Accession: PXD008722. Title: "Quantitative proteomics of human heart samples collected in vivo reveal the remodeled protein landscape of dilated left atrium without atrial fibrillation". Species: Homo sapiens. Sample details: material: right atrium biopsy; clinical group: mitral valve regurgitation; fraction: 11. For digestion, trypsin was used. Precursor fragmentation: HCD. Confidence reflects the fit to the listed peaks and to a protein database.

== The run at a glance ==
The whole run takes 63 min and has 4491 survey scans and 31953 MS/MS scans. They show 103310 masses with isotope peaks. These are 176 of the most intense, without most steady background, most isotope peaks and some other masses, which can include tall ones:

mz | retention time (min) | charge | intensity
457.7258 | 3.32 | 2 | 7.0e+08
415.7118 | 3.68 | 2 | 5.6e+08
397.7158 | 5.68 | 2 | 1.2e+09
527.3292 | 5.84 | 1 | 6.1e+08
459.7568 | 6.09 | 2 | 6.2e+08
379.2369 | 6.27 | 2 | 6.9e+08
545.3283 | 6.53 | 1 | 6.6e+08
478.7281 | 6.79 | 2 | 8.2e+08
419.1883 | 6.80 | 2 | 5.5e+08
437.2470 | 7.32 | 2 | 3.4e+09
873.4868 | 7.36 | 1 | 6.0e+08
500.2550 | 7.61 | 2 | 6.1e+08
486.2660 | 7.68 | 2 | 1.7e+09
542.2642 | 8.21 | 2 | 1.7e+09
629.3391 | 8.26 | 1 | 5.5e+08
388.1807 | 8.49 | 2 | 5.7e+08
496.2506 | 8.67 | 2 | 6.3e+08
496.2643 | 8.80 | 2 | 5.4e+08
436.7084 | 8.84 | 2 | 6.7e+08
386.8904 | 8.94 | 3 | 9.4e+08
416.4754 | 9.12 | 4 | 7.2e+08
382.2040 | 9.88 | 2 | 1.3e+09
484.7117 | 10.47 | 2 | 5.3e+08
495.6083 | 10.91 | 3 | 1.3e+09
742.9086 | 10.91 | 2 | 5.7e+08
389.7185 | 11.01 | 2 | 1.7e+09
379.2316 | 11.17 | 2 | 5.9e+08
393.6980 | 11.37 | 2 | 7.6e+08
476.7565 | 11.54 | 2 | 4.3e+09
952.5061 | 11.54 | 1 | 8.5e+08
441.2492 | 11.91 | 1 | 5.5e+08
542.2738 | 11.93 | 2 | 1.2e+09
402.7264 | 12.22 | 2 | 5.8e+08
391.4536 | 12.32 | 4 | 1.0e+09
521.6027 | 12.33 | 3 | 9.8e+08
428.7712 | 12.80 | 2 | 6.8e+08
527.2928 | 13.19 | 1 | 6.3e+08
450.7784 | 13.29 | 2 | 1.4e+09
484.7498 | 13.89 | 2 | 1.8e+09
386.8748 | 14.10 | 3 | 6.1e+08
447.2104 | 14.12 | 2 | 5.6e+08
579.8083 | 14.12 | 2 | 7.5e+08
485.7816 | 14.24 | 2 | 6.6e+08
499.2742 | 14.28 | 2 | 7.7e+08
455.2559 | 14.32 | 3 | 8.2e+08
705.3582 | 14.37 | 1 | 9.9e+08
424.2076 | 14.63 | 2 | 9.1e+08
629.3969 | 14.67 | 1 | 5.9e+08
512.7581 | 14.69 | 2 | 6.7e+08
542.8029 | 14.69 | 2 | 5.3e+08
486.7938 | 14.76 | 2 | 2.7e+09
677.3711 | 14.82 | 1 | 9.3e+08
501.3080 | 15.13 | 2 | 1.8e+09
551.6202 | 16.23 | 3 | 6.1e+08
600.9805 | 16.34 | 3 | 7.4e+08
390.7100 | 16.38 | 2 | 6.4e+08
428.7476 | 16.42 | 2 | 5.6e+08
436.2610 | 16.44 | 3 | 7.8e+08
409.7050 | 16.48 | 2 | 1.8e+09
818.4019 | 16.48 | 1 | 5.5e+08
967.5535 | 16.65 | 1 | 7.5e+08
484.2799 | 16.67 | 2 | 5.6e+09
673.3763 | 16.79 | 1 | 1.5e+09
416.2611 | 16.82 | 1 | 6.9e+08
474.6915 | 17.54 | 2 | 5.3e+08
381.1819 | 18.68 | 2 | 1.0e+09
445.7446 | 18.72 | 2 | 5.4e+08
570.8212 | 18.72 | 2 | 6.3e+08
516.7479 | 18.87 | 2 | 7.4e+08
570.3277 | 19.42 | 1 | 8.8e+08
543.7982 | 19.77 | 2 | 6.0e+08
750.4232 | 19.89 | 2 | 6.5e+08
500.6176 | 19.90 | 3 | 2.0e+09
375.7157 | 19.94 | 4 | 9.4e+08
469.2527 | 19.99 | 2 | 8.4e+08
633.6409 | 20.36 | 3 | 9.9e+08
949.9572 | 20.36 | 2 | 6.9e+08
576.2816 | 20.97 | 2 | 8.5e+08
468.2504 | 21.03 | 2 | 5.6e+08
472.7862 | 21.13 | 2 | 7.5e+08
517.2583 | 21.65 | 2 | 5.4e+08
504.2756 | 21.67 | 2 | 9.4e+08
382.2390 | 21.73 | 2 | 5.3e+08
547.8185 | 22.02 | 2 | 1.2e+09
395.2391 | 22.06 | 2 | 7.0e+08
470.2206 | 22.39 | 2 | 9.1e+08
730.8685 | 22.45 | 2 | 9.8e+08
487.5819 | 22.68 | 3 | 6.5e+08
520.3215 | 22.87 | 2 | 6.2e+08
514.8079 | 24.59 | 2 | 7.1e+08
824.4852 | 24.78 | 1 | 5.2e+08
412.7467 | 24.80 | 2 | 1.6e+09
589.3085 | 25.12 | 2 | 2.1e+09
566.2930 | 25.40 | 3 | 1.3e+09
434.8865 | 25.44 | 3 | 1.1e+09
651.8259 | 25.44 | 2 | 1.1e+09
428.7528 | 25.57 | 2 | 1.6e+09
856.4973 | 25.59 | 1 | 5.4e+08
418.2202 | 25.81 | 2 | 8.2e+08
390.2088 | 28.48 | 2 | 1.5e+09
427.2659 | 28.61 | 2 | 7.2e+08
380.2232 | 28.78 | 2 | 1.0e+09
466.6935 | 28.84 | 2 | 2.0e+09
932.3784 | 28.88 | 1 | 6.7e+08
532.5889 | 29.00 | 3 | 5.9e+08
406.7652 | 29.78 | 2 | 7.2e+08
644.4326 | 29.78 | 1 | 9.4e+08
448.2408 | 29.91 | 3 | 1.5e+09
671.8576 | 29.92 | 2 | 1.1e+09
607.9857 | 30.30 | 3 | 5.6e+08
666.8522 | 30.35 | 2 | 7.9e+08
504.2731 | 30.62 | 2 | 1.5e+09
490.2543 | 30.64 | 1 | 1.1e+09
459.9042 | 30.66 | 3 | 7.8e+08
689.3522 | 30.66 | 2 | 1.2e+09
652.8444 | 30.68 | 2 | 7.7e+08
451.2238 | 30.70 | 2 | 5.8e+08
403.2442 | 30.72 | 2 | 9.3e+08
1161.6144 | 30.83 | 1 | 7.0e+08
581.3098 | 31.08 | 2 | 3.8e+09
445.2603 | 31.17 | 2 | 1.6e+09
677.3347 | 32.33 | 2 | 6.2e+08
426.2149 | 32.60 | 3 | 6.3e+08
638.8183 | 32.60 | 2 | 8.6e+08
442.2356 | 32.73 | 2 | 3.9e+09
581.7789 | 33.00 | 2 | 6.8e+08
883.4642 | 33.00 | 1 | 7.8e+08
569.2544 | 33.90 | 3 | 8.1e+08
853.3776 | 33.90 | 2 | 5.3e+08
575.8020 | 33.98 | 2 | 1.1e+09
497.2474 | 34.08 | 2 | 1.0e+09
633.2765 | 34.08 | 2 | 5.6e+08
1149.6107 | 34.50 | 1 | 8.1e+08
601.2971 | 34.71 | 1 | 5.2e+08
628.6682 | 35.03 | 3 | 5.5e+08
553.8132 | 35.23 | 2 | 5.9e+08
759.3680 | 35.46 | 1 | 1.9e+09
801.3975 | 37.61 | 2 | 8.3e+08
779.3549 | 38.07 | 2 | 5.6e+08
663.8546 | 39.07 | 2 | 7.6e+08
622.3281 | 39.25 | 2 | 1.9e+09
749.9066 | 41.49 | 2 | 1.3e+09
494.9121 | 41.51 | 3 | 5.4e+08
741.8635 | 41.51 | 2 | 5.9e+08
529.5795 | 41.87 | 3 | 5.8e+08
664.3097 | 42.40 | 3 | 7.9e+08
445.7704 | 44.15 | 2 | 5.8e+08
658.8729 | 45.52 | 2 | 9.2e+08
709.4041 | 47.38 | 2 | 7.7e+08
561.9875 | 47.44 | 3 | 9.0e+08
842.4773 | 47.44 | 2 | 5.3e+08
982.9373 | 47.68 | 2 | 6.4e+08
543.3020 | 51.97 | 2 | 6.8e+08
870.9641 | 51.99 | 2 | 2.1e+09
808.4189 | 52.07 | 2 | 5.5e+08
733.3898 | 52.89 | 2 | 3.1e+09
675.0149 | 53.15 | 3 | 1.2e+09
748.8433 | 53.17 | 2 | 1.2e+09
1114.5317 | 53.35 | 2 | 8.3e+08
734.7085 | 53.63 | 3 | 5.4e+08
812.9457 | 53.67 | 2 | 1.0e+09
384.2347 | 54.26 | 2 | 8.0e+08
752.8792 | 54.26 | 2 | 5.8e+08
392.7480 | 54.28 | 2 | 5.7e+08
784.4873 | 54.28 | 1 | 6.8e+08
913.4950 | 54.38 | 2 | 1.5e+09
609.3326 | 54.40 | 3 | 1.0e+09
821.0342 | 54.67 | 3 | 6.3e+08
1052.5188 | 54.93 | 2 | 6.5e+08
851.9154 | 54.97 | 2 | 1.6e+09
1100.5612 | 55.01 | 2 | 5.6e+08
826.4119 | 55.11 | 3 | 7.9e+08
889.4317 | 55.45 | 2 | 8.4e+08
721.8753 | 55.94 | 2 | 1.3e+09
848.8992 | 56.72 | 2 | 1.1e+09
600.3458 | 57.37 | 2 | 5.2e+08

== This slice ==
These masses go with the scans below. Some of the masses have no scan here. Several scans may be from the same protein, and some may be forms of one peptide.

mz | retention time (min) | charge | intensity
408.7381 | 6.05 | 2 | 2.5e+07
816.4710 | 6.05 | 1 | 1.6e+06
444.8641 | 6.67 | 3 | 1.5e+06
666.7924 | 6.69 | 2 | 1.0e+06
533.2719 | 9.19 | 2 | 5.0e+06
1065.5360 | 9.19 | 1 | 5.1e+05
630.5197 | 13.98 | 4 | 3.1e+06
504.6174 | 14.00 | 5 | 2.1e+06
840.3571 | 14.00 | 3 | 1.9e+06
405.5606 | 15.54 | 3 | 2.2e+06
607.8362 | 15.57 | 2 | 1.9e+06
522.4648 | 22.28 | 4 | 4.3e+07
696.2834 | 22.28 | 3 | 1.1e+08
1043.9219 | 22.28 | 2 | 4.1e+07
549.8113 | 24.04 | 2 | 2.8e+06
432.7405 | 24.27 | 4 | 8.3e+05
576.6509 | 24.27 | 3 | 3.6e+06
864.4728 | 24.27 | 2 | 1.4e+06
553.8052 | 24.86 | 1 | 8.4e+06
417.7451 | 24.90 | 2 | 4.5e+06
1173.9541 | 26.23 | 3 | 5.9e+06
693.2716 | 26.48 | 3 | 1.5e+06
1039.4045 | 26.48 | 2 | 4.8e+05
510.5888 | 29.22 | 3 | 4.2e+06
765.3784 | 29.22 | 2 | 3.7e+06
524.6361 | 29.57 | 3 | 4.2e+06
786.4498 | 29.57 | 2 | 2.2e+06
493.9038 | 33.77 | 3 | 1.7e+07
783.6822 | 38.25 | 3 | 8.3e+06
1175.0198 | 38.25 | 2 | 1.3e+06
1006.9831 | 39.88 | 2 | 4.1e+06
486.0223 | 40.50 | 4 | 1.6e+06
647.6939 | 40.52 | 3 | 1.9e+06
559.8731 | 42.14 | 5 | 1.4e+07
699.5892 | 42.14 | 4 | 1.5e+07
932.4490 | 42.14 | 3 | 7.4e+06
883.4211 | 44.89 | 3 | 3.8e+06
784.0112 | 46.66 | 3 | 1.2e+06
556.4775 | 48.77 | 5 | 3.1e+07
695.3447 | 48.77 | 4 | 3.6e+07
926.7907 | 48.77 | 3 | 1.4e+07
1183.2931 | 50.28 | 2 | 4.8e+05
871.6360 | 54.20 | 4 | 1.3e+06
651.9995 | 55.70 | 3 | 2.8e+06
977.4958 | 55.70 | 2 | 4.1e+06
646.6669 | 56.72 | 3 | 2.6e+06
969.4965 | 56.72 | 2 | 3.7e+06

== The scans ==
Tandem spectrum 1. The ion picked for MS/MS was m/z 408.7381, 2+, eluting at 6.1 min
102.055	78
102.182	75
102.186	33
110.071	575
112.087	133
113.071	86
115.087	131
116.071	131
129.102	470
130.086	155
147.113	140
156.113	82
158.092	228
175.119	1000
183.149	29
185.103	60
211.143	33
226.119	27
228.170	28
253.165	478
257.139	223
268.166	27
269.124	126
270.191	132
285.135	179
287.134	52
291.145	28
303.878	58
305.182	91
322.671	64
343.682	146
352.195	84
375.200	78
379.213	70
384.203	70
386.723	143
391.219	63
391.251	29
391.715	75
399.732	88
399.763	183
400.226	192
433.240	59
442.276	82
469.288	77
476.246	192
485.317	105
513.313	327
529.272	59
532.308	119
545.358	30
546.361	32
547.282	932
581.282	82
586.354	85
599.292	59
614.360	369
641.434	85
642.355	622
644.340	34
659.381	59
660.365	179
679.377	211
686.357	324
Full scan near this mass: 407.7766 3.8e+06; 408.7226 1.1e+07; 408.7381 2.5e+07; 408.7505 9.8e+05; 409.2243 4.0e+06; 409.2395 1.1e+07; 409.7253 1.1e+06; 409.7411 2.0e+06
Leading candidate: LRATAER, 0.99
Matched peaks:
- imm E, 102.055
- imm R-NH3, 112.087
- y1-NH3, 158.092
- y1, 175.119
- b2-NH3, 253.165
- b2, 270.191
- y2-NH3, 287.134
- y6-NH3²⁺, 343.682
- y6²⁺, 352.195
- y3, 375.200
- precursor-H2O²⁺, 399.732
- precursor-NH3²⁺, 400.226
- b4, 442.276
- y4, 476.246
- a5, 485.317
- b5, 513.313
- y5-H2O, 529.272
- y5, 547.282
- a6, 614.360
- b6, 642.355
- y6-NH3, 686.357

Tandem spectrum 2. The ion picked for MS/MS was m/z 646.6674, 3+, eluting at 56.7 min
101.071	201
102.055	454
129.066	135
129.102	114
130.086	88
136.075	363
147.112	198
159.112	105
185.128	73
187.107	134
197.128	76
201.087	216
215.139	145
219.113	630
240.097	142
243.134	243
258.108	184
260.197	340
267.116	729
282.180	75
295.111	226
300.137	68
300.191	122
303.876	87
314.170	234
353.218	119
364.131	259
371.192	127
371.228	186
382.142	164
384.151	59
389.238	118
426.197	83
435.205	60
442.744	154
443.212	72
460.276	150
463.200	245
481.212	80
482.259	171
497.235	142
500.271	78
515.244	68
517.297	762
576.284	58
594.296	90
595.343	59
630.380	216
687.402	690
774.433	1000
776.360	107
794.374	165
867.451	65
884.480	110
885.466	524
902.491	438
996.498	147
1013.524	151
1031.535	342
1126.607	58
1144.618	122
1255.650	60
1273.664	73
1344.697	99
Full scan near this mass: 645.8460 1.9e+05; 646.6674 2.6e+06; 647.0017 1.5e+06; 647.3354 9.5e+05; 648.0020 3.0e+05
Leading candidate: YMSVIAELEQSGLGAELK, 0.99
Matched peaks:
- imm Q, 101.071
- imm E, 102.055
- GA internal, 129.066
- y1-H2O, 129.102
- y1-NH3, 130.086
- imm Y, 136.075
- y1, 147.112
- SV-CO internal, 159.112
- IA internal, 185.128
- SV internal, 187.107
- AE internal, 201.087
- EL-CO internal, 215.139
- EQ-H2O internal, 240.097
- EL internal, 243.134
- EQ internal, 258.108
- y2, 260.197
- a2, 267.116
- SVI-H2O internal, 282.180
- b2, 295.111
- SVI internal, 300.191
- IAE internal, 314.170
- b3-H2O, 364.131
- LEQ internal, 371.192
- y3-H2O, 371.228
- b3, 382.142
- y3, 389.238
- y9-H2O²⁺, 442.744
- AELE internal, 443.212
- y4, 460.276
- b4-H2O, 463.200
- b4, 481.212
- y5-NH3, 500.271
- y5, 517.297
- b5-H2O, 576.284
- b5, 594.296
- y6, 630.380
- y7, 687.402
- y8, 774.433
- b7-H2O, 776.360
- b7, 794.374
- y9-H2O, 884.480
- y9-NH3, 885.466
- y9, 902.491
- y10-H2O, 1013.524
- y10, 1031.535
- y11-H2O, 1126.607
- y11, 1144.618
- y12-H2O, 1255.650
- y12, 1273.664
- y13, 1344.697

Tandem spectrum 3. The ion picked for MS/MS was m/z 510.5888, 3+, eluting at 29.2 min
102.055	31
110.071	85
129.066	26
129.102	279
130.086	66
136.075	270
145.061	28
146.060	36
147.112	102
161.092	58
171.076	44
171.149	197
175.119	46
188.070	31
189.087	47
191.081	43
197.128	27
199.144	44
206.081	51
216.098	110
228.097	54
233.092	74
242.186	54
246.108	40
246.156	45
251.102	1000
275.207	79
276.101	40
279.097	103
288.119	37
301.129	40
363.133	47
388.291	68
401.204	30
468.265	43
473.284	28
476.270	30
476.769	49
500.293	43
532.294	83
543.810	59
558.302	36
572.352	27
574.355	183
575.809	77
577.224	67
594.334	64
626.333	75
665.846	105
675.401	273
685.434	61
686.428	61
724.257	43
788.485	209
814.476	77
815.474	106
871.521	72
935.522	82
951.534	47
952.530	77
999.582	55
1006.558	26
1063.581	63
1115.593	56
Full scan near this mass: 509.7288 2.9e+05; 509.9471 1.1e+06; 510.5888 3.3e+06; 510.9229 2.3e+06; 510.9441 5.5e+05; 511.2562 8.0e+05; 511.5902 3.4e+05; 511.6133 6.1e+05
Leading candidate: DYTSGAM(ox)LTGELKK, 0.99
Matched peaks:
- imm E, 102.055
- GA internal, 129.066
- y1-H2O, 129.102
- y1-NH3, 130.086
- imm Y, 136.075
- SG internal, 145.061
- y1, 147.112
- TS-CO internal, 161.092
- TS-H2O internal, 171.076
- TS internal, 189.087
- SGA internal, 216.098
- TSG-H2O internal, 228.097
- LK internal, 242.186
- TSG internal, 246.108
- a2, 251.102
- y2, 275.207
- GAM(ox) internal, 276.101
- b2, 279.097
- TGE internal, 288.119
- SGAM(ox) internal, 363.133
- y3, 388.291
- LTGE internal, 401.204
- y8²⁺, 468.265
- y10-CH4SO²⁺, 500.293
- y10²⁺, 532.294
- y11-CH4SO²⁺, 543.810
- y5, 574.355
- y11²⁺, 575.809
- b6-H2O, 577.224
- y12-CH4SO²⁺, 594.334
- y12²⁺, 626.333
- y6, 675.401
- b7-H2O, 724.257
- y7, 788.485
- y8-CH4SO, 871.521
- y8, 935.522
- y10-CH4SO, 999.582
- y9, 1006.558
- y10, 1063.581
Probably co-isolated: VVSQYHELVVQAR/3 at m/z 509.95, with y1 175.119, b2 199.144, y2 246.156, y4 473.284, y5 572.352, y6 685.434, y7 814.476, y8 951.534

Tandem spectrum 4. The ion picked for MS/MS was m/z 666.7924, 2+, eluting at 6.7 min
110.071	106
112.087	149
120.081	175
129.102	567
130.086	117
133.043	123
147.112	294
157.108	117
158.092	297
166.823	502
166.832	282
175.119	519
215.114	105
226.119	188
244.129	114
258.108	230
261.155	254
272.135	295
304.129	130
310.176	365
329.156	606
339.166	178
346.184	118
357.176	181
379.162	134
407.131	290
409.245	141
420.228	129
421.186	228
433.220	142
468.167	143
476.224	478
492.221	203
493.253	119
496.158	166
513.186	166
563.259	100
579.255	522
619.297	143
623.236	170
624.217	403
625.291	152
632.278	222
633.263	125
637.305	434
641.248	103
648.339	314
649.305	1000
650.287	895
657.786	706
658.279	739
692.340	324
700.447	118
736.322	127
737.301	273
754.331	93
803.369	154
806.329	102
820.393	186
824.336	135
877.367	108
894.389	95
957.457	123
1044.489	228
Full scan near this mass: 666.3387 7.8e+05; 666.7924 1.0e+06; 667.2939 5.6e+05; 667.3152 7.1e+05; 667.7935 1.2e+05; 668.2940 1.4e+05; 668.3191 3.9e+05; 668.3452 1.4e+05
Leading candidate: QC(cam)SHQISAC(cam)NK, 0.99
Matched peaks:
- imm H, 110.071
- y1-H2O, 129.102
- y1-NH3, 130.086
- imm C(cam), 133.043
- y1, 147.112
- y2-NH3, 244.129
- y2, 261.155
- y3, 421.186
- y4, 492.221
- b4-NH3, 496.158
- b4, 513.186
- y5, 579.255
- b5-H2O, 623.236
- b5-NH3, 624.217
- b5, 641.248
- precursor-H2O²⁺, 657.786
- precursor-NH3²⁺, 658.279
- y6, 692.340
- b6-H2O, 736.322
- b6-NH3, 737.301
- b6, 754.331
- y7-NH3, 803.369
- y7, 820.393
- b7-NH3, 824.336
- b8-H2O, 894.389
- y8, 957.457
- y9, 1044.489

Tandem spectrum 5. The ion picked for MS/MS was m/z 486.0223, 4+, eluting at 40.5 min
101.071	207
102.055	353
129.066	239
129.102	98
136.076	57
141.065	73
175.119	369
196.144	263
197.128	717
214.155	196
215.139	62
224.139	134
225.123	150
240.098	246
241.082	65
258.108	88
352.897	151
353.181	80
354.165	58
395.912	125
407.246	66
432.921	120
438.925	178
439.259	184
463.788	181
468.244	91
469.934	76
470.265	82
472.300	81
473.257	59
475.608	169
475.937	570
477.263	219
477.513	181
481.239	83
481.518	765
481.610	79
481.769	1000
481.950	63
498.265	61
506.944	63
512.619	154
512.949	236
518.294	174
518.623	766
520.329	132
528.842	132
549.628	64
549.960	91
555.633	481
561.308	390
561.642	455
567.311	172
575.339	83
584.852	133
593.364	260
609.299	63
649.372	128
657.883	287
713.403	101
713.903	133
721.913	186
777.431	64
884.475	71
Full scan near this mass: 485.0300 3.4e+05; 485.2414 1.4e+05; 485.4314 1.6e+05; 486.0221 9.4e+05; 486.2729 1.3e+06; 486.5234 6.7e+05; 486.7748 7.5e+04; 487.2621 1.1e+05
Leading candidate: QLEQQEEILRVPFRR, 0.99
Matched peaks:
- a1, 101.071
- imm E, 102.055
- y1, 175.119
- VP internal, 197.128
- a2, 214.155
- b2-H2O, 224.139
- b2-NH3, 225.123
- EQ-H2O internal, 240.098
- EQ internal, 258.108
- y8³⁺, 352.897
- b3-H2O, 353.181
- b3-NH3, 354.165
- y9³⁺, 395.912
- y6-NH3²⁺, 407.246
- y10³⁺, 438.925
- y10³⁺ M+1, 439.259
- y7-NH3²⁺, 463.788
- y7²⁺, 472.300
- b4-H2O, 481.239
- precursor-H2O⁴⁺, 481.518
- y11³⁺, 481.610
- precursor-NH3⁴⁺, 481.769
- y8-NH3²⁺, 520.329
- y8²⁺, 528.842
- y13³⁺, 567.311
- y4, 575.339
- y9-NH3²⁺, 584.852
- y9²⁺, 593.364
- b5-H2O, 609.299
- y10-NH3²⁺, 649.372
- y10²⁺, 657.883
- y11-NH3²⁺, 713.403
- y11-NH3²⁺ M+1, 713.903
- y11²⁺, 721.913
- y12-NH3²⁺, 777.431

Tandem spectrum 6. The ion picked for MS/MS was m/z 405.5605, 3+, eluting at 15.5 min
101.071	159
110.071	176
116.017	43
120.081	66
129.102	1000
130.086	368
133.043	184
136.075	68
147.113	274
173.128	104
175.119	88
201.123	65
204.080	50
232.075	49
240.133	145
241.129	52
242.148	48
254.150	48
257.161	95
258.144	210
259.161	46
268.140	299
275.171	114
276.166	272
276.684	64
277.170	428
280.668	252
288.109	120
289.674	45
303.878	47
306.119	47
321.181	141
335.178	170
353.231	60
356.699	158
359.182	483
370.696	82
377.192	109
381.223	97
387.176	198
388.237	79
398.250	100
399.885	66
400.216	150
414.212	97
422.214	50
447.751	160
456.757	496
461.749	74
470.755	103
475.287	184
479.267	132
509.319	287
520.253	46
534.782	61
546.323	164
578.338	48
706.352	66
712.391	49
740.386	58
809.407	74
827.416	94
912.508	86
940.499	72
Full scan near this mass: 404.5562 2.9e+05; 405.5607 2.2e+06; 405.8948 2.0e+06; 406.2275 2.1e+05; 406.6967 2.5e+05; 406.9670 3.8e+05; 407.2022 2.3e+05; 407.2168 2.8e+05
Leading candidate: (pyro)-QRLKC(cam)ASLQK, 0.99
Matched peaks:
- imm Q, 101.071
- y1-H2O, 129.102
- y1-NH3, 130.086
- imm C(cam), 133.043
- y1, 147.113
- y2-H2O, 257.161
- y2-NH3, 258.144
- b2, 268.140
- y2, 275.171
- b5²⁺, 335.178
- a3, 353.231
- b6²⁺, 370.696
- b3, 381.223
- precursor-NH3³⁺, 399.885
- ASLQ internal, 400.216
- b7²⁺, 414.212
- b8-H2O²⁺, 461.749
- b8²⁺, 470.755
- y4, 475.287
- b4, 509.319
- b9²⁺, 534.782
- y5, 546.323
- y6, 706.352
- a6, 712.391
- b6, 740.386
- b7-H2O, 809.407
- b7, 827.416
- a8, 912.508
- b8, 940.499

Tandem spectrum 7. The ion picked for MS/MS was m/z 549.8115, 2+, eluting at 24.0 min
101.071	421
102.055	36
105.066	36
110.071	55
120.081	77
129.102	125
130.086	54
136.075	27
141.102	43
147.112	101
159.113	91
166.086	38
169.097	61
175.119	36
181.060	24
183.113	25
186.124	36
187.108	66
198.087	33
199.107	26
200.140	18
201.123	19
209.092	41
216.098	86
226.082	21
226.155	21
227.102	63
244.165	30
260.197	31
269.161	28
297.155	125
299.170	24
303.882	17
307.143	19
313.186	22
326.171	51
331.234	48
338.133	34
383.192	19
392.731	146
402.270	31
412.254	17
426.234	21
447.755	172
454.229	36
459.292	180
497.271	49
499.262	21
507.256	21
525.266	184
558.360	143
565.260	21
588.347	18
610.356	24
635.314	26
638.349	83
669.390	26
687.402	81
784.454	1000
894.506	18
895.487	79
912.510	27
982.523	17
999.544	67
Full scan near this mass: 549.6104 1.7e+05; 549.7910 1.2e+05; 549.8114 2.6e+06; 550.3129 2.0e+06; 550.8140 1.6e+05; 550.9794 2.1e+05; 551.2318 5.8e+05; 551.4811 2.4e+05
Leading candidate: VSQPEVGAAIK, 0.99
Matched peaks:
- imm Q, 101.071
- imm E, 102.055
- y1-H2O, 129.102
- y1-NH3, 130.086
- y1, 147.112
- a2, 159.113
- b2-H2O, 169.097
- b2, 187.108
- SQ-H2O internal, 198.087
- PE-CO internal, 199.107
- PE-H2O internal, 209.092
- SQ internal, 216.098
- PE internal, 227.102
- y2, 260.197
- b3-H2O, 297.155
- VGAA internal, 299.170
- GAAI internal, 313.186
- PEV internal, 326.171
- y3, 331.234
- PEVG internal, 383.192
- y8²⁺, 392.731
- y4, 402.270
- y9-H2O²⁺, 447.755
- QPEV internal, 454.229
- y5, 459.292
- PEVGAA internal, 525.266
- y6, 558.360
- y7-H2O, 669.390
- y7, 687.402
- y8, 784.454
- y9-H2O, 894.506
- y9-NH3, 895.487
- y9, 912.510
- y10-NH3, 982.523
- y10, 999.544

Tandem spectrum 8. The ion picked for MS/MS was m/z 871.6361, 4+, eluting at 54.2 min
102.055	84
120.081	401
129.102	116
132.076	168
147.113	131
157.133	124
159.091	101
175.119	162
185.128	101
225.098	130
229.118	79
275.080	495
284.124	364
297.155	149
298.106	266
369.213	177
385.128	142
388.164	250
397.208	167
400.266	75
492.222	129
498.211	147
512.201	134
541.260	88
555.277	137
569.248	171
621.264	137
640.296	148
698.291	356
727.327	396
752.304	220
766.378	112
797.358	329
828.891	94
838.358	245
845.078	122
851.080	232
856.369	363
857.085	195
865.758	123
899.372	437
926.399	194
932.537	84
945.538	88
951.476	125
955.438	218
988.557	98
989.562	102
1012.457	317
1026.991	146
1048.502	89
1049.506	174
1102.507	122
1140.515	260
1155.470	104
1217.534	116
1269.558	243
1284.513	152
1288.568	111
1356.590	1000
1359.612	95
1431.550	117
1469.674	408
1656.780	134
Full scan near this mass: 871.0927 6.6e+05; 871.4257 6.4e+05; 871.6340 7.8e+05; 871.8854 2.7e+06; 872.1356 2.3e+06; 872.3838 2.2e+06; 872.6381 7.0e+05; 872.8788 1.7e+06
Leading candidate: SHC(cam)IAEVENDEM(ox)PADLPSLAADFVESKDVC(triox)K, 0.90
Matched peaks:
- imm E, 102.055
- imm F, 120.081
- y1-H2O, 129.102
- y1, 147.113
- b2, 225.098
- PAD internal, 284.124
- y2, 298.106
- PSLA internal, 369.213
- b3, 385.128
- PADL internal, 397.208
- b4, 498.211
- y4, 512.201
- PSLAAD internal, 555.277
- b5, 569.248
- y5, 640.296
- b6, 698.291
- y6, 727.327
- b7, 797.358
- y15²⁺, 828.891
- y7-H2O, 838.358
- y7, 856.369
- b8, 926.399
- y8, 955.438
- y19²⁺, 1026.991
- y9, 1102.507
- b10, 1155.470
- y10, 1217.534
- b11, 1284.513
- y11, 1288.568
- y12, 1359.612
- b12, 1431.550
- y15, 1656.780

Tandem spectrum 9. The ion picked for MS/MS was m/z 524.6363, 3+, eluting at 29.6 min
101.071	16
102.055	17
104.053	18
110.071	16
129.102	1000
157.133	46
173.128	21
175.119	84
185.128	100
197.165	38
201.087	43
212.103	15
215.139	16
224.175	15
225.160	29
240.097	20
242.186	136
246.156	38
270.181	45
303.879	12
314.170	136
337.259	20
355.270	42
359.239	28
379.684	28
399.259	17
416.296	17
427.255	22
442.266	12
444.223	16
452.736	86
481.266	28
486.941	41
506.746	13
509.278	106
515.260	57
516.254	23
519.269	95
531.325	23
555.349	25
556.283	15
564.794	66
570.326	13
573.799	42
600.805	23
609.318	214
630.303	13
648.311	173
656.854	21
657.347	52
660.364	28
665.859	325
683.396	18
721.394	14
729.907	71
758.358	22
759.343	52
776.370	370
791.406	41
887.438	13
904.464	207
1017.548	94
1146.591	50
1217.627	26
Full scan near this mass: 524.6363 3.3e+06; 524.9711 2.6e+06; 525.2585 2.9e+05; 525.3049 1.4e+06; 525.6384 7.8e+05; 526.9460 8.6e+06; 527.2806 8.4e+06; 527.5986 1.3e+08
Leading candidate: LKLAELKQEC(cam)LAR, 0.99
Matched peaks:
- imm Q, 101.071
- imm E, 102.055
- LA-CO internal, 157.133
- y1, 175.119
- LA internal, 185.128
- AE internal, 201.087
- b2-H2O, 224.175
- b2-NH3, 225.160
- b2, 242.186
- y2, 246.156
- LAE internal, 314.170
- b3-H2O, 337.259
- b3, 355.270
- y3, 359.239
- y6-H2O²⁺, 379.684
- LAEL internal, 427.255
- KLAE internal, 442.266
- y7-NH3²⁺, 444.223
- y7²⁺, 452.736
- y12³⁺, 486.941
- y8²⁺, 509.278
- y4, 519.269
- b5, 555.349
- y9-H2O²⁺, 564.794
- y9²⁺, 573.799
- y10-NH3²⁺, 600.805
- y10²⁺, 609.318
- y5-H2O, 630.303
- y5, 648.311
- y11-H2O²⁺, 656.854
- y11-NH3²⁺, 657.347
- y11²⁺, 665.859
- y12-NH3²⁺, 721.394
- y12²⁺, 729.907
- y6-H2O, 758.358
- y6-NH3, 759.343
- y6, 776.370
- y7-NH3, 887.438
- y7, 904.464
- y8, 1017.548
- y9, 1146.591
- y10, 1217.627

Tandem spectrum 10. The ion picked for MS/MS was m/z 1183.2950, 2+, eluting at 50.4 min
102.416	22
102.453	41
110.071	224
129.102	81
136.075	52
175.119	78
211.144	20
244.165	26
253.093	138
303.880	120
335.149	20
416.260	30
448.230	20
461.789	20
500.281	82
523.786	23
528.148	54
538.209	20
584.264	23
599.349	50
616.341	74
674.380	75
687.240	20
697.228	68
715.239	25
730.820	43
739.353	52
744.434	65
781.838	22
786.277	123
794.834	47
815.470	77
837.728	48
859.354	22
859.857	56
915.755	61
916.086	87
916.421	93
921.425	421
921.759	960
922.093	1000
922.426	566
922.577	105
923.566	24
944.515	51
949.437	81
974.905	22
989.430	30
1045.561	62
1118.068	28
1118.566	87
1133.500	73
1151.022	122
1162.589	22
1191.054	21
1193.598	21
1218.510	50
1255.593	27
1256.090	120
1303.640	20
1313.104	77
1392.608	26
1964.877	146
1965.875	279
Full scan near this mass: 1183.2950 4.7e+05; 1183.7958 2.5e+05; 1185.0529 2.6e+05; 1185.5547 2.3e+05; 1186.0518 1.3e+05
Leading candidate: no confident match

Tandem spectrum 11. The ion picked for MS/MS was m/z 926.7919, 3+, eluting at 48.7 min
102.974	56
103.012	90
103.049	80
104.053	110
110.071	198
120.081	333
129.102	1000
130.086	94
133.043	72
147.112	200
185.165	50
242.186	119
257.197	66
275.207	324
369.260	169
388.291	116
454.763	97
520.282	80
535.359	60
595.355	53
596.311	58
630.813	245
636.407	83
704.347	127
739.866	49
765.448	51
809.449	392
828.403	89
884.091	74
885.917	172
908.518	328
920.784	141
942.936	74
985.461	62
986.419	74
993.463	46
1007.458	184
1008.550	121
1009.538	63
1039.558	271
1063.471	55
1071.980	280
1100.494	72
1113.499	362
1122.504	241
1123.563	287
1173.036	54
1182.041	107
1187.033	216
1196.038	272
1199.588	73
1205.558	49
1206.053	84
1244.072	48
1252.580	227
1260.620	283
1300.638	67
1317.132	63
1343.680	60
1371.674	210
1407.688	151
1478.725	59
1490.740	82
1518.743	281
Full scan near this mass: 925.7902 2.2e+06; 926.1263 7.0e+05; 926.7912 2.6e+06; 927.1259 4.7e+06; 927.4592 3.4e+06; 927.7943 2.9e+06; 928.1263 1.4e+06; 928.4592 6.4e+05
Leading candidate: LVRPEVDVMC(cam)TAFHDNEETFLKK, 0.99
Matched peaks:
- imm M, 104.053
- imm H, 110.071
- imm F, 120.081
- y1-H2O, 129.102
- y1-NH3, 130.086
- imm C(cam), 133.043
- y1, 147.112
- a2, 185.165
- LK internal, 242.186
- y2-H2O, 257.197
- y2, 275.207
- b3, 369.260
- y3, 388.291
- b8²⁺, 454.763
- b9²⁺, 520.282
- y4, 535.359
- b5, 595.355
- y10²⁺, 630.813
- y5, 636.407
- y11²⁺, 704.347
- y12²⁺, 739.866
- y6, 765.448
- b7, 809.449
- b14²⁺, 828.403
- b15²⁺, 885.917
- b8, 908.518
- precursor-H2O³⁺, 920.784
- b16²⁺, 942.936
- y16²⁺, 985.461
- b17²⁺, 1007.458
- b9, 1039.558
- b18-NH3²⁺, 1063.471
- b18²⁺, 1071.980
- b19-H2O²⁺, 1113.499
- b19²⁺, 1122.504
- y9, 1123.563
- b20-H2O²⁺, 1187.033
- b20²⁺, 1196.038
- b10, 1199.588
- y20²⁺, 1205.558
- y20²⁺ M+1, 1206.053
- b21-NH3²⁺, 1244.072
- b21²⁺, 1252.580
- y10, 1260.620
- b11, 1300.638
- a12, 1343.680
- b12, 1371.674
- y11, 1407.688
- y12, 1478.725
- a13, 1490.740
- b13, 1518.743

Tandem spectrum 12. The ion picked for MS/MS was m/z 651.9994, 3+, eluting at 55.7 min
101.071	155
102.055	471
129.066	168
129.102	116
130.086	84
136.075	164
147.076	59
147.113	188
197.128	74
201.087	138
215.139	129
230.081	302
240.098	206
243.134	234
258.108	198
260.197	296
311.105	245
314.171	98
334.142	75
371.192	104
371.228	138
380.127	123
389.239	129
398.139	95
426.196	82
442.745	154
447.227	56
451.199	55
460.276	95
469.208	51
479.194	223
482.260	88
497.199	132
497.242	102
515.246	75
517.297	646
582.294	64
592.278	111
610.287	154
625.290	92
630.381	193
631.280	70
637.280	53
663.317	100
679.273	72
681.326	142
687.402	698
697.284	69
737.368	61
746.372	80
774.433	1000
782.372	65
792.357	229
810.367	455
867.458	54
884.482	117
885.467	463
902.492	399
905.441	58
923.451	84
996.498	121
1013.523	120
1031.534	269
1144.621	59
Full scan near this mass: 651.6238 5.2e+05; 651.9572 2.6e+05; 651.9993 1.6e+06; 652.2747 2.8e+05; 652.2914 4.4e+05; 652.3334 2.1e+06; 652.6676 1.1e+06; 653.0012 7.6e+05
Compared with scan 2, the neutral mass is about 16.00 Da heavier. Recurring here: that scan's y4, y5, y6, y7, y8, y9, y10 and y11. Moved by the same mass: scan 2's b2 to 311.105, b3 to 398.139, b5 to 610.287, b7 to 810.367.
Leading candidate: YM(ox)SVIAELEQSGLGAELK, 0.98
Matched peaks:
- imm Q, 101.071
- imm E, 102.055
- GA internal, 129.066
- y1-H2O, 129.102
- y1-NH3, 130.086
- imm Y, 136.075
- y1, 147.113
- AE internal, 201.087
- EL-CO internal, 215.139
- EQ-H2O internal, 240.098
- EL internal, 243.134
- EQ internal, 258.108
- y2, 260.197
- b2, 311.105
- IAE internal, 314.171
- b3-CH4SO, 334.142
- LEQ internal, 371.192
- y3-H2O, 371.228
- b3-H2O, 380.127
- y3, 389.239
- b3, 398.139
- y9-H2O²⁺, 442.745
- M(ox)SVI internal, 447.227
- y4, 460.276
- b4-H2O, 479.194
- y5, 517.297
- a5, 582.294
- b5-H2O, 592.278
- b5, 610.287
- y6, 630.381
- b6-H2O, 663.317
- b6, 681.326
- y7, 687.402
- b7-CH4SO, 746.372
- y8, 774.433
- a7, 782.372
- b7-H2O, 792.357
- b7, 810.367
- y9-H2O, 884.482
- y9-NH3, 885.467
- y9, 902.492
- b8-H2O, 905.441
- b8, 923.451
- y10-H2O, 1013.523
- y10, 1031.534
- y11, 1144.621

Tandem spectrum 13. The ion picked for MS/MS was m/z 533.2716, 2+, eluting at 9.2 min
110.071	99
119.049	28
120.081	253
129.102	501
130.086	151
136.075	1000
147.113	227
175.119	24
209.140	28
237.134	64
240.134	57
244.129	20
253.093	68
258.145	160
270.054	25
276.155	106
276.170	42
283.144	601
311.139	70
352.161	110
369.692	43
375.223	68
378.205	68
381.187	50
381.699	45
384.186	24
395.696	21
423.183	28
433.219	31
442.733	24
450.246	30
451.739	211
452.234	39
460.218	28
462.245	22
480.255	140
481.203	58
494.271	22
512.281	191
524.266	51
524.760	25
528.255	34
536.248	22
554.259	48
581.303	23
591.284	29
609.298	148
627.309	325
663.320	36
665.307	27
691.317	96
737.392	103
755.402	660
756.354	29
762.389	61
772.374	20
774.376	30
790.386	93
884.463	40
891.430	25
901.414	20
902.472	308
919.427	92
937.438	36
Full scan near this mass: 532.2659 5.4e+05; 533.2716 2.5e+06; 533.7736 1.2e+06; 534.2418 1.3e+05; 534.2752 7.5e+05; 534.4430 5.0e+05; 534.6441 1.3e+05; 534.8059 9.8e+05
Leading candidate: YFKDHVEK, 0.99
Matched peaks:
- imm H, 110.071
- imm F, 120.081
- y1-H2O, 129.102
- y1-NH3, 130.086
- imm Y, 136.075
- y1, 147.113
- HV-CO internal, 209.140
- HV internal, 237.134
- KD internal, 244.129
- DH internal, 253.093
- y2-H2O, 258.145
- y2, 276.155
- FK internal, 276.170
- a2, 283.144
- b2, 311.139
- DHV internal, 352.161
- y6-NH3²⁺, 369.692
- y3, 375.223
- y6²⁺, 378.205
- KDH internal, 381.187
- b6²⁺, 395.696
- y7-H2O²⁺, 442.733
- y7²⁺, 451.739
- b7²⁺, 460.218
- KDHV internal, 480.255
- DHVE internal, 481.203
- y4-H2O, 494.271
- y4, 512.281
- precursor-H2O²⁺, 524.266
- precursor-NH3²⁺, 524.760
- FKDH internal, 528.255
- b4-H2O, 536.248
- b4, 554.259
- y5-H2O, 609.298
- y5, 627.309
- a5, 663.320
- b5, 691.317
- y6-H2O, 737.392
- y6, 755.402
- a6, 762.389
- b6-H2O, 772.374
- b6, 790.386
- y7-H2O, 884.463
- a7, 891.430
- b7-H2O, 901.414
- y7, 902.472
- b7, 919.427

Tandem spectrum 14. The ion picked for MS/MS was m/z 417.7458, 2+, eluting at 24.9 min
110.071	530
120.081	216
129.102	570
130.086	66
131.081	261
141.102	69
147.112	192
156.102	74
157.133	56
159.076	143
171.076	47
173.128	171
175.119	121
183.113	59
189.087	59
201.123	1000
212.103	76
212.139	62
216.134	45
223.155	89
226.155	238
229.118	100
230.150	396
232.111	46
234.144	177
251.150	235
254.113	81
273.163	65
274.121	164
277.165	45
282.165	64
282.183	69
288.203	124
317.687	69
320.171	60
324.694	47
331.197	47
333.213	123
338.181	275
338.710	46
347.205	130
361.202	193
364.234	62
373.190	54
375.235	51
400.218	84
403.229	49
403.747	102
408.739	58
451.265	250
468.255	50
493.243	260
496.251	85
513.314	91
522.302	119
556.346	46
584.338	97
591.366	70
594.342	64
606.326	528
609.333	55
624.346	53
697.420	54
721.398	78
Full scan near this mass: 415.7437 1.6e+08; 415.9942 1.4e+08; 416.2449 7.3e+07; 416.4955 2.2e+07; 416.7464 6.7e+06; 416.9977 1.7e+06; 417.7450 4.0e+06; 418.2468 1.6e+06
Leading candidate: LSRLMSK, 0.55; alternatively LPVGPSHK, 0.10
More than one peptide fits the precursor and some of the fragments.
Matched peaks (top candidate):
- y1-H2O, 129.102
- y1-NH3, 130.086
- y1, 147.112
- a2, 173.128
- b2-H2O, 183.113
- b2, 201.123
- y2-H2O, 216.134
- y2, 234.144
- y5²⁺, 317.687
- y6²⁺, 361.202
- precursor-H2O²⁺, 408.739
- y6, 721.398

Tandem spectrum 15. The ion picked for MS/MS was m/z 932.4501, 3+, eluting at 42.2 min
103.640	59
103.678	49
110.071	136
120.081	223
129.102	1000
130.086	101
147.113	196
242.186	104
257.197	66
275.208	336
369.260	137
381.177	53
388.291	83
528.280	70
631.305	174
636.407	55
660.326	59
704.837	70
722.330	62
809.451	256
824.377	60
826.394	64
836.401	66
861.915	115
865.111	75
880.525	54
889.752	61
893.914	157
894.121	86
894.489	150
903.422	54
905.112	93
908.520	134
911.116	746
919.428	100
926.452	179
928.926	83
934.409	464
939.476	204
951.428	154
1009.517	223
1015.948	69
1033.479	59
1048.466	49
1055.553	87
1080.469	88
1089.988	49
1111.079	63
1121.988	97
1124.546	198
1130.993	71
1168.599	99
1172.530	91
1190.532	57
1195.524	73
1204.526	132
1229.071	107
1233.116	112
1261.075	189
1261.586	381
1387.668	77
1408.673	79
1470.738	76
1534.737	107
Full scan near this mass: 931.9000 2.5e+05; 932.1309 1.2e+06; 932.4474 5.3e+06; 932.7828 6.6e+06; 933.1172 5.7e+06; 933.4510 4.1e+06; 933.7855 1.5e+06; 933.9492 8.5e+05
Relative to scan 11, this peptide measures about 16.97 Da heavier. Recurring here: that scan's b3, b7, b8, y1, y2, y3 and y5. Shifted by that mass, divided by the ion's charge: that scan's b16²⁺ to 951.428, b17²⁺ to 1015.948, b18²⁺ to 1080.469, b19²⁺ to 1130.993, b20²⁺ to 1204.526.
Leading candidate: LVRPEVDVM(ox)C(cam)TAFHDN(deam)EETFLKK, 0.99
Matched peaks:
- imm H, 110.071
- imm F, 120.081
- y1-H2O, 129.102
- y1-NH3, 130.086
- y1, 147.113
- LK internal, 242.186
- y2-H2O, 257.197
- y2, 275.208
- b3, 369.260
- y3, 388.291
- b9²⁺, 528.280
- y10²⁺, 631.305
- y5, 636.407
- y11²⁺, 704.837
- b7, 809.451
- b14²⁺, 836.401
- a8, 880.525
- b15²⁺, 893.914
- y7, 894.489
- b8, 908.520
- precursor-CH4SO³⁺, 911.116
- precursor-H2O³⁺, 926.452
- b16²⁺, 951.428
- y8, 1009.517
- b17²⁺, 1015.948
- b9, 1055.553
- b18²⁺, 1080.469
- b19-H2O²⁺, 1121.988
- y9, 1124.546
- b19²⁺, 1130.993
- b20-H2O²⁺, 1195.524
- b20²⁺, 1204.526
- b21²⁺, 1261.075
- b21²⁺ M+1, 1261.586
- b12, 1387.668
- y11, 1408.673
- b13-CH4SO, 1470.738
- b13, 1534.737

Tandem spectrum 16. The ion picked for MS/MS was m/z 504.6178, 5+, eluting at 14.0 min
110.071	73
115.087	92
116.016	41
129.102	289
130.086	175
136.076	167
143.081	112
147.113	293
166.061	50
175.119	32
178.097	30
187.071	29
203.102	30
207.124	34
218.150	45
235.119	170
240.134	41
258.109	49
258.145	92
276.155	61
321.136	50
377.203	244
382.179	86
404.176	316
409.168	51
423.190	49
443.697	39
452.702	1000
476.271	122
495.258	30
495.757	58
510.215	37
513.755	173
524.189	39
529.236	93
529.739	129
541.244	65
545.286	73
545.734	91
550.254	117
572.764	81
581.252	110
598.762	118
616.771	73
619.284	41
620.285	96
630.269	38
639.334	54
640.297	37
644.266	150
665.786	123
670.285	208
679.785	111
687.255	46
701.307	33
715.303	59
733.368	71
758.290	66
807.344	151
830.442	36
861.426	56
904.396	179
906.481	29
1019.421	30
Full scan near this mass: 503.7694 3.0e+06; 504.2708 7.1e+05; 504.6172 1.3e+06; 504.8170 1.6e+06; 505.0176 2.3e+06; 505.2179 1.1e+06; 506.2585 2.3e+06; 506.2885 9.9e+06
Leading candidate: TYETTLEKC(cam)C(cam)AAADPHEC(cam)YAK with an M+1 precursor, 0.99
Matched peaks:
- imm H, 110.071
- AA-CO internal, 115.087
- y1-H2O, 129.102
- y1-NH3, 130.086
- imm Y, 136.076
- AA internal, 143.081
- y1, 147.113
- AD internal, 187.071
- TT internal, 203.102
- PH-CO internal, 207.124
- y2, 218.150
- PH internal, 235.119
- EK-H2O internal, 240.134
- AAD internal, 258.109
- EK internal, 258.145
- y6²⁺, 404.176
- y7-H2O²⁺, 443.697
- y7²⁺, 452.702
- y8²⁺, 510.215
- PHEC(cam) internal, 524.189
- y4, 541.244
- y9²⁺, 545.734
- y10²⁺, 581.252
- y11²⁺, 616.771
- precursor⁴⁺, 630.269
- y5, 670.285
- PHEC(cam)Y internal, 687.255
- PHEC(cam)YA internal, 758.290
- y6, 807.344
- y7, 904.396
- y8, 1019.421

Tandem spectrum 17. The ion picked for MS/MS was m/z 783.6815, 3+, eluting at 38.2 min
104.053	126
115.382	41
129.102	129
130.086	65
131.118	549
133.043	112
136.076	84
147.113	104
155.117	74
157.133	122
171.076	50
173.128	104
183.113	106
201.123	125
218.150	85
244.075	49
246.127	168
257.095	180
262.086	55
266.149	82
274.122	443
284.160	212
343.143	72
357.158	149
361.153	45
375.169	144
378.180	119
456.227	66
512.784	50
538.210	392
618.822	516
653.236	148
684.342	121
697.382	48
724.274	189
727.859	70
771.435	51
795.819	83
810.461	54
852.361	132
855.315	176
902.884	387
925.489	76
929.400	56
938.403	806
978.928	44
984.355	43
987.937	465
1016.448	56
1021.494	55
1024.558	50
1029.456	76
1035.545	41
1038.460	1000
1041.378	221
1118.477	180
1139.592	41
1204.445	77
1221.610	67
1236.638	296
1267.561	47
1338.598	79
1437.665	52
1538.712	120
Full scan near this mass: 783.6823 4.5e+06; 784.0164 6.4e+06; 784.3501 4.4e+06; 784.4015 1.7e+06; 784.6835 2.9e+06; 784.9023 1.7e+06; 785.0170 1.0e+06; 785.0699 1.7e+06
Leading candidate: LC(cam)TVATLRETYGEMADC(cam)C(cam)AK, 0.99
Matched peaks:
- imm M, 104.053
- y1-H2O, 129.102
- y1-NH3, 130.086
- imm C(cam), 133.043
- imm Y, 136.076
- y1, 147.113
- y2-NH3, 201.123
- y2, 218.150
- C(cam)T-H2O internal, 244.075
- a2, 246.127
- C(cam)T internal, 262.086
- b2, 274.122
- b3-H2O, 357.158
- y3-NH3, 361.153
- b3, 375.169
- y3, 378.180
- b4-H2O, 456.227
- y4, 538.210
- y5, 653.236
- y6, 724.274
- y13²⁺, 795.819
- y14²⁺, 852.361
- y7, 855.315
- y15²⁺, 902.884
- y16-H2O²⁺, 929.400
- y16²⁺, 938.403
- y17-H2O²⁺, 978.928
- y8, 984.355
- y17²⁺, 987.937
- y18-H2O²⁺, 1029.456
- y18²⁺, 1038.460
- y9, 1041.378
- y19²⁺, 1118.477
- y10, 1204.445
Probably co-isolated: ISMPDVDLHMKGPK/2 at m/z 784.40, with y6 697.382, y7 810.461, y8 925.489, y9 1024.558, y10 1139.592, y11 1236.638

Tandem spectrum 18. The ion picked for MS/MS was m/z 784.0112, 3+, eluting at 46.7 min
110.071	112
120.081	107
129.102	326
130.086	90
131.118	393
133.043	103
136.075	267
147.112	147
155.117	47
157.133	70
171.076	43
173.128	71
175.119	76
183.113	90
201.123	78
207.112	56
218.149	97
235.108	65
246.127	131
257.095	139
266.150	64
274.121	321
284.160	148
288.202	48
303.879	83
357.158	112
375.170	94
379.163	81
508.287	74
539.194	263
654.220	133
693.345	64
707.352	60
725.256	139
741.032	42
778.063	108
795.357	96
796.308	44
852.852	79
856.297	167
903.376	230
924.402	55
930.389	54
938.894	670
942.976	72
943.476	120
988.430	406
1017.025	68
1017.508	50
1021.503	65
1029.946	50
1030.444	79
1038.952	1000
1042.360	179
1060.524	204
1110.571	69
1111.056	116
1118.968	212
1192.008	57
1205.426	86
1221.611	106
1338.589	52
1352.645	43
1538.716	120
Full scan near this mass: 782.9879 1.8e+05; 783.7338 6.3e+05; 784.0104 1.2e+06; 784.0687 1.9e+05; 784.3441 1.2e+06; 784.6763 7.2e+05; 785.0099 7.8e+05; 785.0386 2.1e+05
Leading candidate: unassigned

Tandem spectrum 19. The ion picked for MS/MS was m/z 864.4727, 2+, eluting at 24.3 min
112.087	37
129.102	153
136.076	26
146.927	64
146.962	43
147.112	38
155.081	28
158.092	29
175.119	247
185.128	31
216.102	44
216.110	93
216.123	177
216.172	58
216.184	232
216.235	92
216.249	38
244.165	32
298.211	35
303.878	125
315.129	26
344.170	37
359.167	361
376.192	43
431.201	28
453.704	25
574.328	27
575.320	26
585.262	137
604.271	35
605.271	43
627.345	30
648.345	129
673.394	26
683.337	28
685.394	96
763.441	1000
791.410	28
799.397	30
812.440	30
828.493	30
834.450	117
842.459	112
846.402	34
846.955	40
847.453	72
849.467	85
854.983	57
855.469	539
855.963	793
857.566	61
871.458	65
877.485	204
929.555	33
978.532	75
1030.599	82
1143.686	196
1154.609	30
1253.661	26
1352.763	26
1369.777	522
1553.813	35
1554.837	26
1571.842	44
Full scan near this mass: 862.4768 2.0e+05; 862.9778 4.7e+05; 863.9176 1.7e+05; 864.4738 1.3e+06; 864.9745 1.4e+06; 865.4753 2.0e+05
Leading candidate: SDRPELTGAKVVVSGGR, 0.99
Matched peaks:
- imm R-NH3, 112.087
- y1-NH3, 158.092
- y1, 175.119
- VVV internal, 298.211
- b3, 359.167
- y4, 376.192
- y6, 574.328
- b5, 585.262
- b12²⁺, 627.345
- y7, 673.394
- y14²⁺, 685.394
- y15²⁺, 763.441
- b7, 799.397
- y16-NH3²⁺, 812.440
- precursor-H2O²⁺, 855.469
- precursor-NH3²⁺, 855.963
- y10, 929.555
- y11, 1030.599
- y12, 1143.686
- b11, 1154.609
- b12, 1253.661
- b13, 1352.763
- y14, 1369.777
- b16, 1553.813

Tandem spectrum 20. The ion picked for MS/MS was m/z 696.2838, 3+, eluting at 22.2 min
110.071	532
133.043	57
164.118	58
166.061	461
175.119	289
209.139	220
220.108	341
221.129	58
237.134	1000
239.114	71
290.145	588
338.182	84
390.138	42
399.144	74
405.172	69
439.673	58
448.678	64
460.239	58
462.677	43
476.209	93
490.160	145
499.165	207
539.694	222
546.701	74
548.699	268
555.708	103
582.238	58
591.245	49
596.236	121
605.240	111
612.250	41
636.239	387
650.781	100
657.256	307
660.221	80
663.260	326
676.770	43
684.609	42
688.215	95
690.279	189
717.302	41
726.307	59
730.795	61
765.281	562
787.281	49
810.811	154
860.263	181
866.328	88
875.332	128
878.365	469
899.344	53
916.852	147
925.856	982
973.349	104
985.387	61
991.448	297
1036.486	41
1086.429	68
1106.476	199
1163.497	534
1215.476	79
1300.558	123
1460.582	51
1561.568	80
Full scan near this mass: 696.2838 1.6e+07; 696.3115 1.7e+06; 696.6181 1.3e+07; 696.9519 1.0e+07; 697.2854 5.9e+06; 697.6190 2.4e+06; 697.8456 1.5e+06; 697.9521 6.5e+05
Leading candidate: VHTEC(cam)C(cam)HGDLLEC(cam)ADDR, 0.99
Matched peaks:
- imm H, 110.071
- imm C(cam), 133.043
- y1, 175.119
- a2, 209.139
- b2, 237.134
- HT internal, 239.114
- y2, 290.145
- b3, 338.182
- y3, 405.172
- b7²⁺, 462.677
- y4, 476.209
- b9-H2O²⁺, 539.694
- b9²⁺, 548.699
- b10-H2O²⁺, 596.236
- b10²⁺, 605.240
- y5, 636.239
- y11²⁺, 650.781
- y16³⁺, 663.260
- precursor-H2O³⁺, 690.279
- b12-H2O²⁺, 717.302
- b12²⁺, 726.307
- y12²⁺, 730.795
- y6, 765.281
- b6, 787.281
- y13²⁺, 810.811
- y14-H2O²⁺, 866.328
- y14²⁺, 875.332
- y7, 878.365
- b15²⁺, 899.344
- y15-H2O²⁺, 916.852
- y15²⁺, 925.856
- y16-H2O²⁺, 985.387
- y8, 991.448
- y9, 1106.476
- y10, 1163.497
- y11, 1300.558
- y12, 1460.582

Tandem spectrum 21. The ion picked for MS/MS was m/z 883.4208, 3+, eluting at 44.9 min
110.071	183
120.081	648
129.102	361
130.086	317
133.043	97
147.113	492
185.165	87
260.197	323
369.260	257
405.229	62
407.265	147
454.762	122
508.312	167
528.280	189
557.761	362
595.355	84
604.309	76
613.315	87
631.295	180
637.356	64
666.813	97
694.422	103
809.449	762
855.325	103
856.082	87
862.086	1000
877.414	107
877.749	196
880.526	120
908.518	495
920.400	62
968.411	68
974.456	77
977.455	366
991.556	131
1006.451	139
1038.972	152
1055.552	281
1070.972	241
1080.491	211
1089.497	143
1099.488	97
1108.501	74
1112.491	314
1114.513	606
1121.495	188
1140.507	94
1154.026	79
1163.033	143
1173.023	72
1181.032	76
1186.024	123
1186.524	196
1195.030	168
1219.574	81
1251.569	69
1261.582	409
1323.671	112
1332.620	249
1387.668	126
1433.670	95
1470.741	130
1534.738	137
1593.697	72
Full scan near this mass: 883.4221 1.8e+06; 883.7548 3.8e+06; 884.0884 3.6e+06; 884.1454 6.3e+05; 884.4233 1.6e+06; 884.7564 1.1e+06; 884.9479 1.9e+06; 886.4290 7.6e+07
Relative to scan 11, the neutral mass is about 130.11 Da lighter. Shared peaks include scan 11's b3, b5, b7, b8, b8²⁺ and y1. Shifted by that mass, divided by the ion's charge: that scan's y16²⁺ to 920.400 (y15²⁺ here), y20²⁺ to 1140.507 (y19²⁺ here).
Leading candidate: LVRPEVDVM(ox)C(cam)TAFHD(-h2o)NEETFLK, 0.75; alternatively LVRPEVDVM(ox)C(cam)TAFHDNE(-h2o)ETFLK, 0.15
Positional isomers that this scan does not fully resolve.
Matched peaks (top candidate):
- imm H, 110.071
- imm F, 120.081
- y1-H2O, 129.102
- y1-NH3, 130.086
- imm C(cam), 133.043
- y1, 147.113
- a2, 185.165
- y2, 260.197
- b3, 369.260
- b7²⁺, 405.229
- y3, 407.265
- b8²⁺, 454.762
- y4, 508.312
- b9²⁺, 528.280
- y9²⁺, 557.761
- b5, 595.355
- y10²⁺, 631.295
- y5, 637.356
- y11²⁺, 666.813
- b6, 694.422
- b7, 809.449
- precursor-CH4SO³⁺, 862.086
- precursor-H2O³⁺, 877.414
- precursor-NH3³⁺, 877.749
- a8, 880.526
- b8, 908.518
- y15²⁺, 920.400
- y8, 977.455
- b9-CH4SO, 991.556
- b17²⁺, 1006.451
- b9, 1055.552
- b18²⁺, 1070.972
- y19-CH4SO²⁺, 1108.501
- b19-H2O²⁺, 1112.491
- y9, 1114.513
- b19²⁺, 1121.495
- y19²⁺, 1140.507
- b20-H2O²⁺, 1186.024
- b20-NH3²⁺, 1186.524
- b20²⁺, 1195.030
- b21²⁺, 1251.569
- y10, 1261.582
- b12-CH4SO, 1323.671
- y11, 1332.620
- b12, 1387.668
- y12, 1433.670
- b13-CH4SO, 1470.741
- b13, 1534.738
- y13, 1593.697

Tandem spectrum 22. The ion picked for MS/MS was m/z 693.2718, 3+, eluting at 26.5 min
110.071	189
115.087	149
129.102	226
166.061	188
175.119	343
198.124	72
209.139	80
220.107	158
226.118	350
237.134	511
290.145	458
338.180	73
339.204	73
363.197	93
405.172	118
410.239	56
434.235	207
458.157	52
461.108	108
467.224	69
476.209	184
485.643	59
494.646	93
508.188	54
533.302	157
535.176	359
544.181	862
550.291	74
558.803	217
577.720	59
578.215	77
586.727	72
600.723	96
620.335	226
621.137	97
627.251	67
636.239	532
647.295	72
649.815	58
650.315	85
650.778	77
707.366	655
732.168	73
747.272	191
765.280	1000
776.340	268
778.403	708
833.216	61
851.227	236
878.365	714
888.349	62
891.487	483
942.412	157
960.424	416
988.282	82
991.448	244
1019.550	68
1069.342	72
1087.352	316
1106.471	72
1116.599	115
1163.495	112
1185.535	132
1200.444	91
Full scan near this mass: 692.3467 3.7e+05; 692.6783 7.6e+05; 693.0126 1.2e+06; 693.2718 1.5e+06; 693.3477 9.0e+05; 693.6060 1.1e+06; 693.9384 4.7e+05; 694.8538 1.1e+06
Against scan 20, the neutral mass is about 9.04 Da lighter. Shared peaks include that scan's y4, y5, y6, y7, y8, y9, y10 and y11²⁺. Moved by the same mass, divided by the ion's charge: scan 20's b7²⁺ to 458.157, b9²⁺ to 544.181, b10²⁺ to 600.723.
Leading candidate: VHTEC(cam)C(triox)HGDLLEC(cam)ADDR, 0.90
Matched peaks:
- imm H, 110.071
- y1, 175.119
- a2, 209.139
- b2, 237.134
- y2, 290.145
- b3, 338.180
- y3, 405.172
- b7²⁺, 458.157
- C(triox)HGD internal, 461.108
- b4, 467.224
- y4, 476.209
- b9-H2O²⁺, 535.176
- b9²⁺, 544.181
- b10²⁺, 600.723
- b5, 627.251
- y5, 636.239
- y11²⁺, 650.778
- y6-H2O, 747.272
- y6, 765.280
- y7, 878.365
- y8, 991.448
- b9-H2O, 1069.342
- b9, 1087.352
- y9, 1106.471
- y10, 1163.495
- b10, 1200.444

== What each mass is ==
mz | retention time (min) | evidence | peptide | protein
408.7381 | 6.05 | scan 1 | LRATAER | KIF5B (or a close relative)
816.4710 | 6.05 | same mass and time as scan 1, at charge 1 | LRATAER | KIF5B (or a close relative)
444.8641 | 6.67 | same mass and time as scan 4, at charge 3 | QC(cam)SHQISAC(cam)NK | F11
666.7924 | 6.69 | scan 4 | QC(cam)SHQISAC(cam)NK | F11
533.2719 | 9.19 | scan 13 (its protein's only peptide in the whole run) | YFKDHVEK | KLHL41 (rests on one peptide)
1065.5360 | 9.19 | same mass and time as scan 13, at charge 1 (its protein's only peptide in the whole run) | YFKDHVEK | KLHL41 (rests on one peptide)
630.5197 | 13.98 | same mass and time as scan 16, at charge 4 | TYETTLEKC(cam)C(cam)AAADPHEC(cam)YAK with an M+1 precursor | ALB
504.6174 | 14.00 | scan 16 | TYETTLEKC(cam)C(cam)AAADPHEC(cam)YAK with an M+1 precursor | ALB
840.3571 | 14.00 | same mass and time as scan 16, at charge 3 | TYETTLEKC(cam)C(cam)AAADPHEC(cam)YAK with an M+1 precursor | ALB
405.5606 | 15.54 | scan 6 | (pyro)-QRLKC(cam)ASLQK | ALB
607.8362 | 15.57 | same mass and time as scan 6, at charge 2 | (pyro)-QRLKC(cam)ASLQK | ALB
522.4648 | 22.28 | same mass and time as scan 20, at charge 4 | VHTEC(cam)C(cam)HGDLLEC(cam)ADDR | ALB
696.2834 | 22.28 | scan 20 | VHTEC(cam)C(cam)HGDLLEC(cam)ADDR | ALB
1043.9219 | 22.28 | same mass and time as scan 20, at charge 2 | VHTEC(cam)C(cam)HGDLLEC(cam)ADDR | ALB
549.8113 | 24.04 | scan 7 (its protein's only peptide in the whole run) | VSQPEVGAAIK | TERF2IP (rests on one peptide)
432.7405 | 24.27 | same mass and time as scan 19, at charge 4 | SDRPELTGAKVVVSGGR | ETFA
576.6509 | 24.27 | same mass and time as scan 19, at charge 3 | SDRPELTGAKVVVSGGR | ETFA
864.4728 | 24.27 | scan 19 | SDRPELTGAKVVVSGGR | ETFA
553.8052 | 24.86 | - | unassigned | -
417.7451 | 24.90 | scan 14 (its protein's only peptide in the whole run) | LSRLMSK (uncertain) | NSMF, if the peptide is right (rests on one peptide)
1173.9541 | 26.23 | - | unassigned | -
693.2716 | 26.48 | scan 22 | VHTEC(cam)C(triox)HGDLLEC(cam)ADDR | ALB
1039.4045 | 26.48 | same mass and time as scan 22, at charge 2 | VHTEC(cam)C(triox)HGDLLEC(cam)ADDR | ALB
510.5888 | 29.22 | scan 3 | DYTSGAM(ox)LTGELKK | WARS1
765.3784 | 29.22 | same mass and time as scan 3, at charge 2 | DYTSGAM(ox)LTGELKK | WARS1
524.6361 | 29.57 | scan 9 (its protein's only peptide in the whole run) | LKLAELKQEC(cam)LAR | SARNP (rests on one peptide)
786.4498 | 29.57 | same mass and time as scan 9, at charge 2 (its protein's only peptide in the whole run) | LKLAELKQEC(cam)LAR | SARNP (rests on one peptide)
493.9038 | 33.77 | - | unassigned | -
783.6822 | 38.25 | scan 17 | LC(cam)TVATLRETYGEMADC(cam)C(cam)AK | ALB
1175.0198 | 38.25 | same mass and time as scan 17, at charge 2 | LC(cam)TVATLRETYGEMADC(cam)C(cam)AK | ALB
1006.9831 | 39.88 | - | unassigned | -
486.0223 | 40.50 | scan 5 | QLEQQEEILRVPFRR | ERLEC1
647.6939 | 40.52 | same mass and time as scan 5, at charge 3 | QLEQQEEILRVPFRR | ERLEC1
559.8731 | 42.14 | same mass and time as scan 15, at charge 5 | LVRPEVDVM(ox)C(cam)TAFHDN(deam)EETFLKK | ALB
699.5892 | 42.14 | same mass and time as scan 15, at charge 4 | LVRPEVDVM(ox)C(cam)TAFHDN(deam)EETFLKK | ALB
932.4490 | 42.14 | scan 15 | LVRPEVDVM(ox)C(cam)TAFHDN(deam)EETFLKK | ALB
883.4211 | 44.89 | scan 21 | LVRPEVDVM(ox)C(cam)TAFHD(-h2o)NEETFLK (site uncertain) | ALB
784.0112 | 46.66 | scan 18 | unassigned | -
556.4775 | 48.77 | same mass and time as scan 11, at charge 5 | LVRPEVDVMC(cam)TAFHDNEETFLKK | ALB
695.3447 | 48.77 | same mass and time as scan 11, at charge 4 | LVRPEVDVMC(cam)TAFHDNEETFLKK | ALB
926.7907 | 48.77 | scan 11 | LVRPEVDVMC(cam)TAFHDNEETFLKK | ALB
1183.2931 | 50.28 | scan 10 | unassigned | -
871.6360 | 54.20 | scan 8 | SHC(cam)IAEVENDEM(ox)PADLPSLAADFVESKDVC(triox)K | ALB
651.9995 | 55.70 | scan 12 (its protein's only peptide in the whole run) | YM(ox)SVIAELEQSGLGAELK | ATPAF1 (rests on one peptide)
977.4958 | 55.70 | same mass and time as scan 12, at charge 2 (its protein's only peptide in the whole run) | YM(ox)SVIAELEQSGLGAELK | ATPAF1 (rests on one peptide)
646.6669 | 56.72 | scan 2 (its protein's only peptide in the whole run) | YMSVIAELEQSGLGAELK | ATPAF1 (rests on one peptide)
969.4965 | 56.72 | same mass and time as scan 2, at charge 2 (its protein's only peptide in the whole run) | YMSVIAELEQSGLGAELK | ATPAF1 (rests on one peptide)

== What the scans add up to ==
- Scans 6, 8, 11, 15, 16, 17, 20, 21 and 22: 7 peptides of Albumin (ALB, P02768). These scans cover residues 98-117, 139-161, 220-229, 265-281, 311-341 and 376-396 of its 609 residues.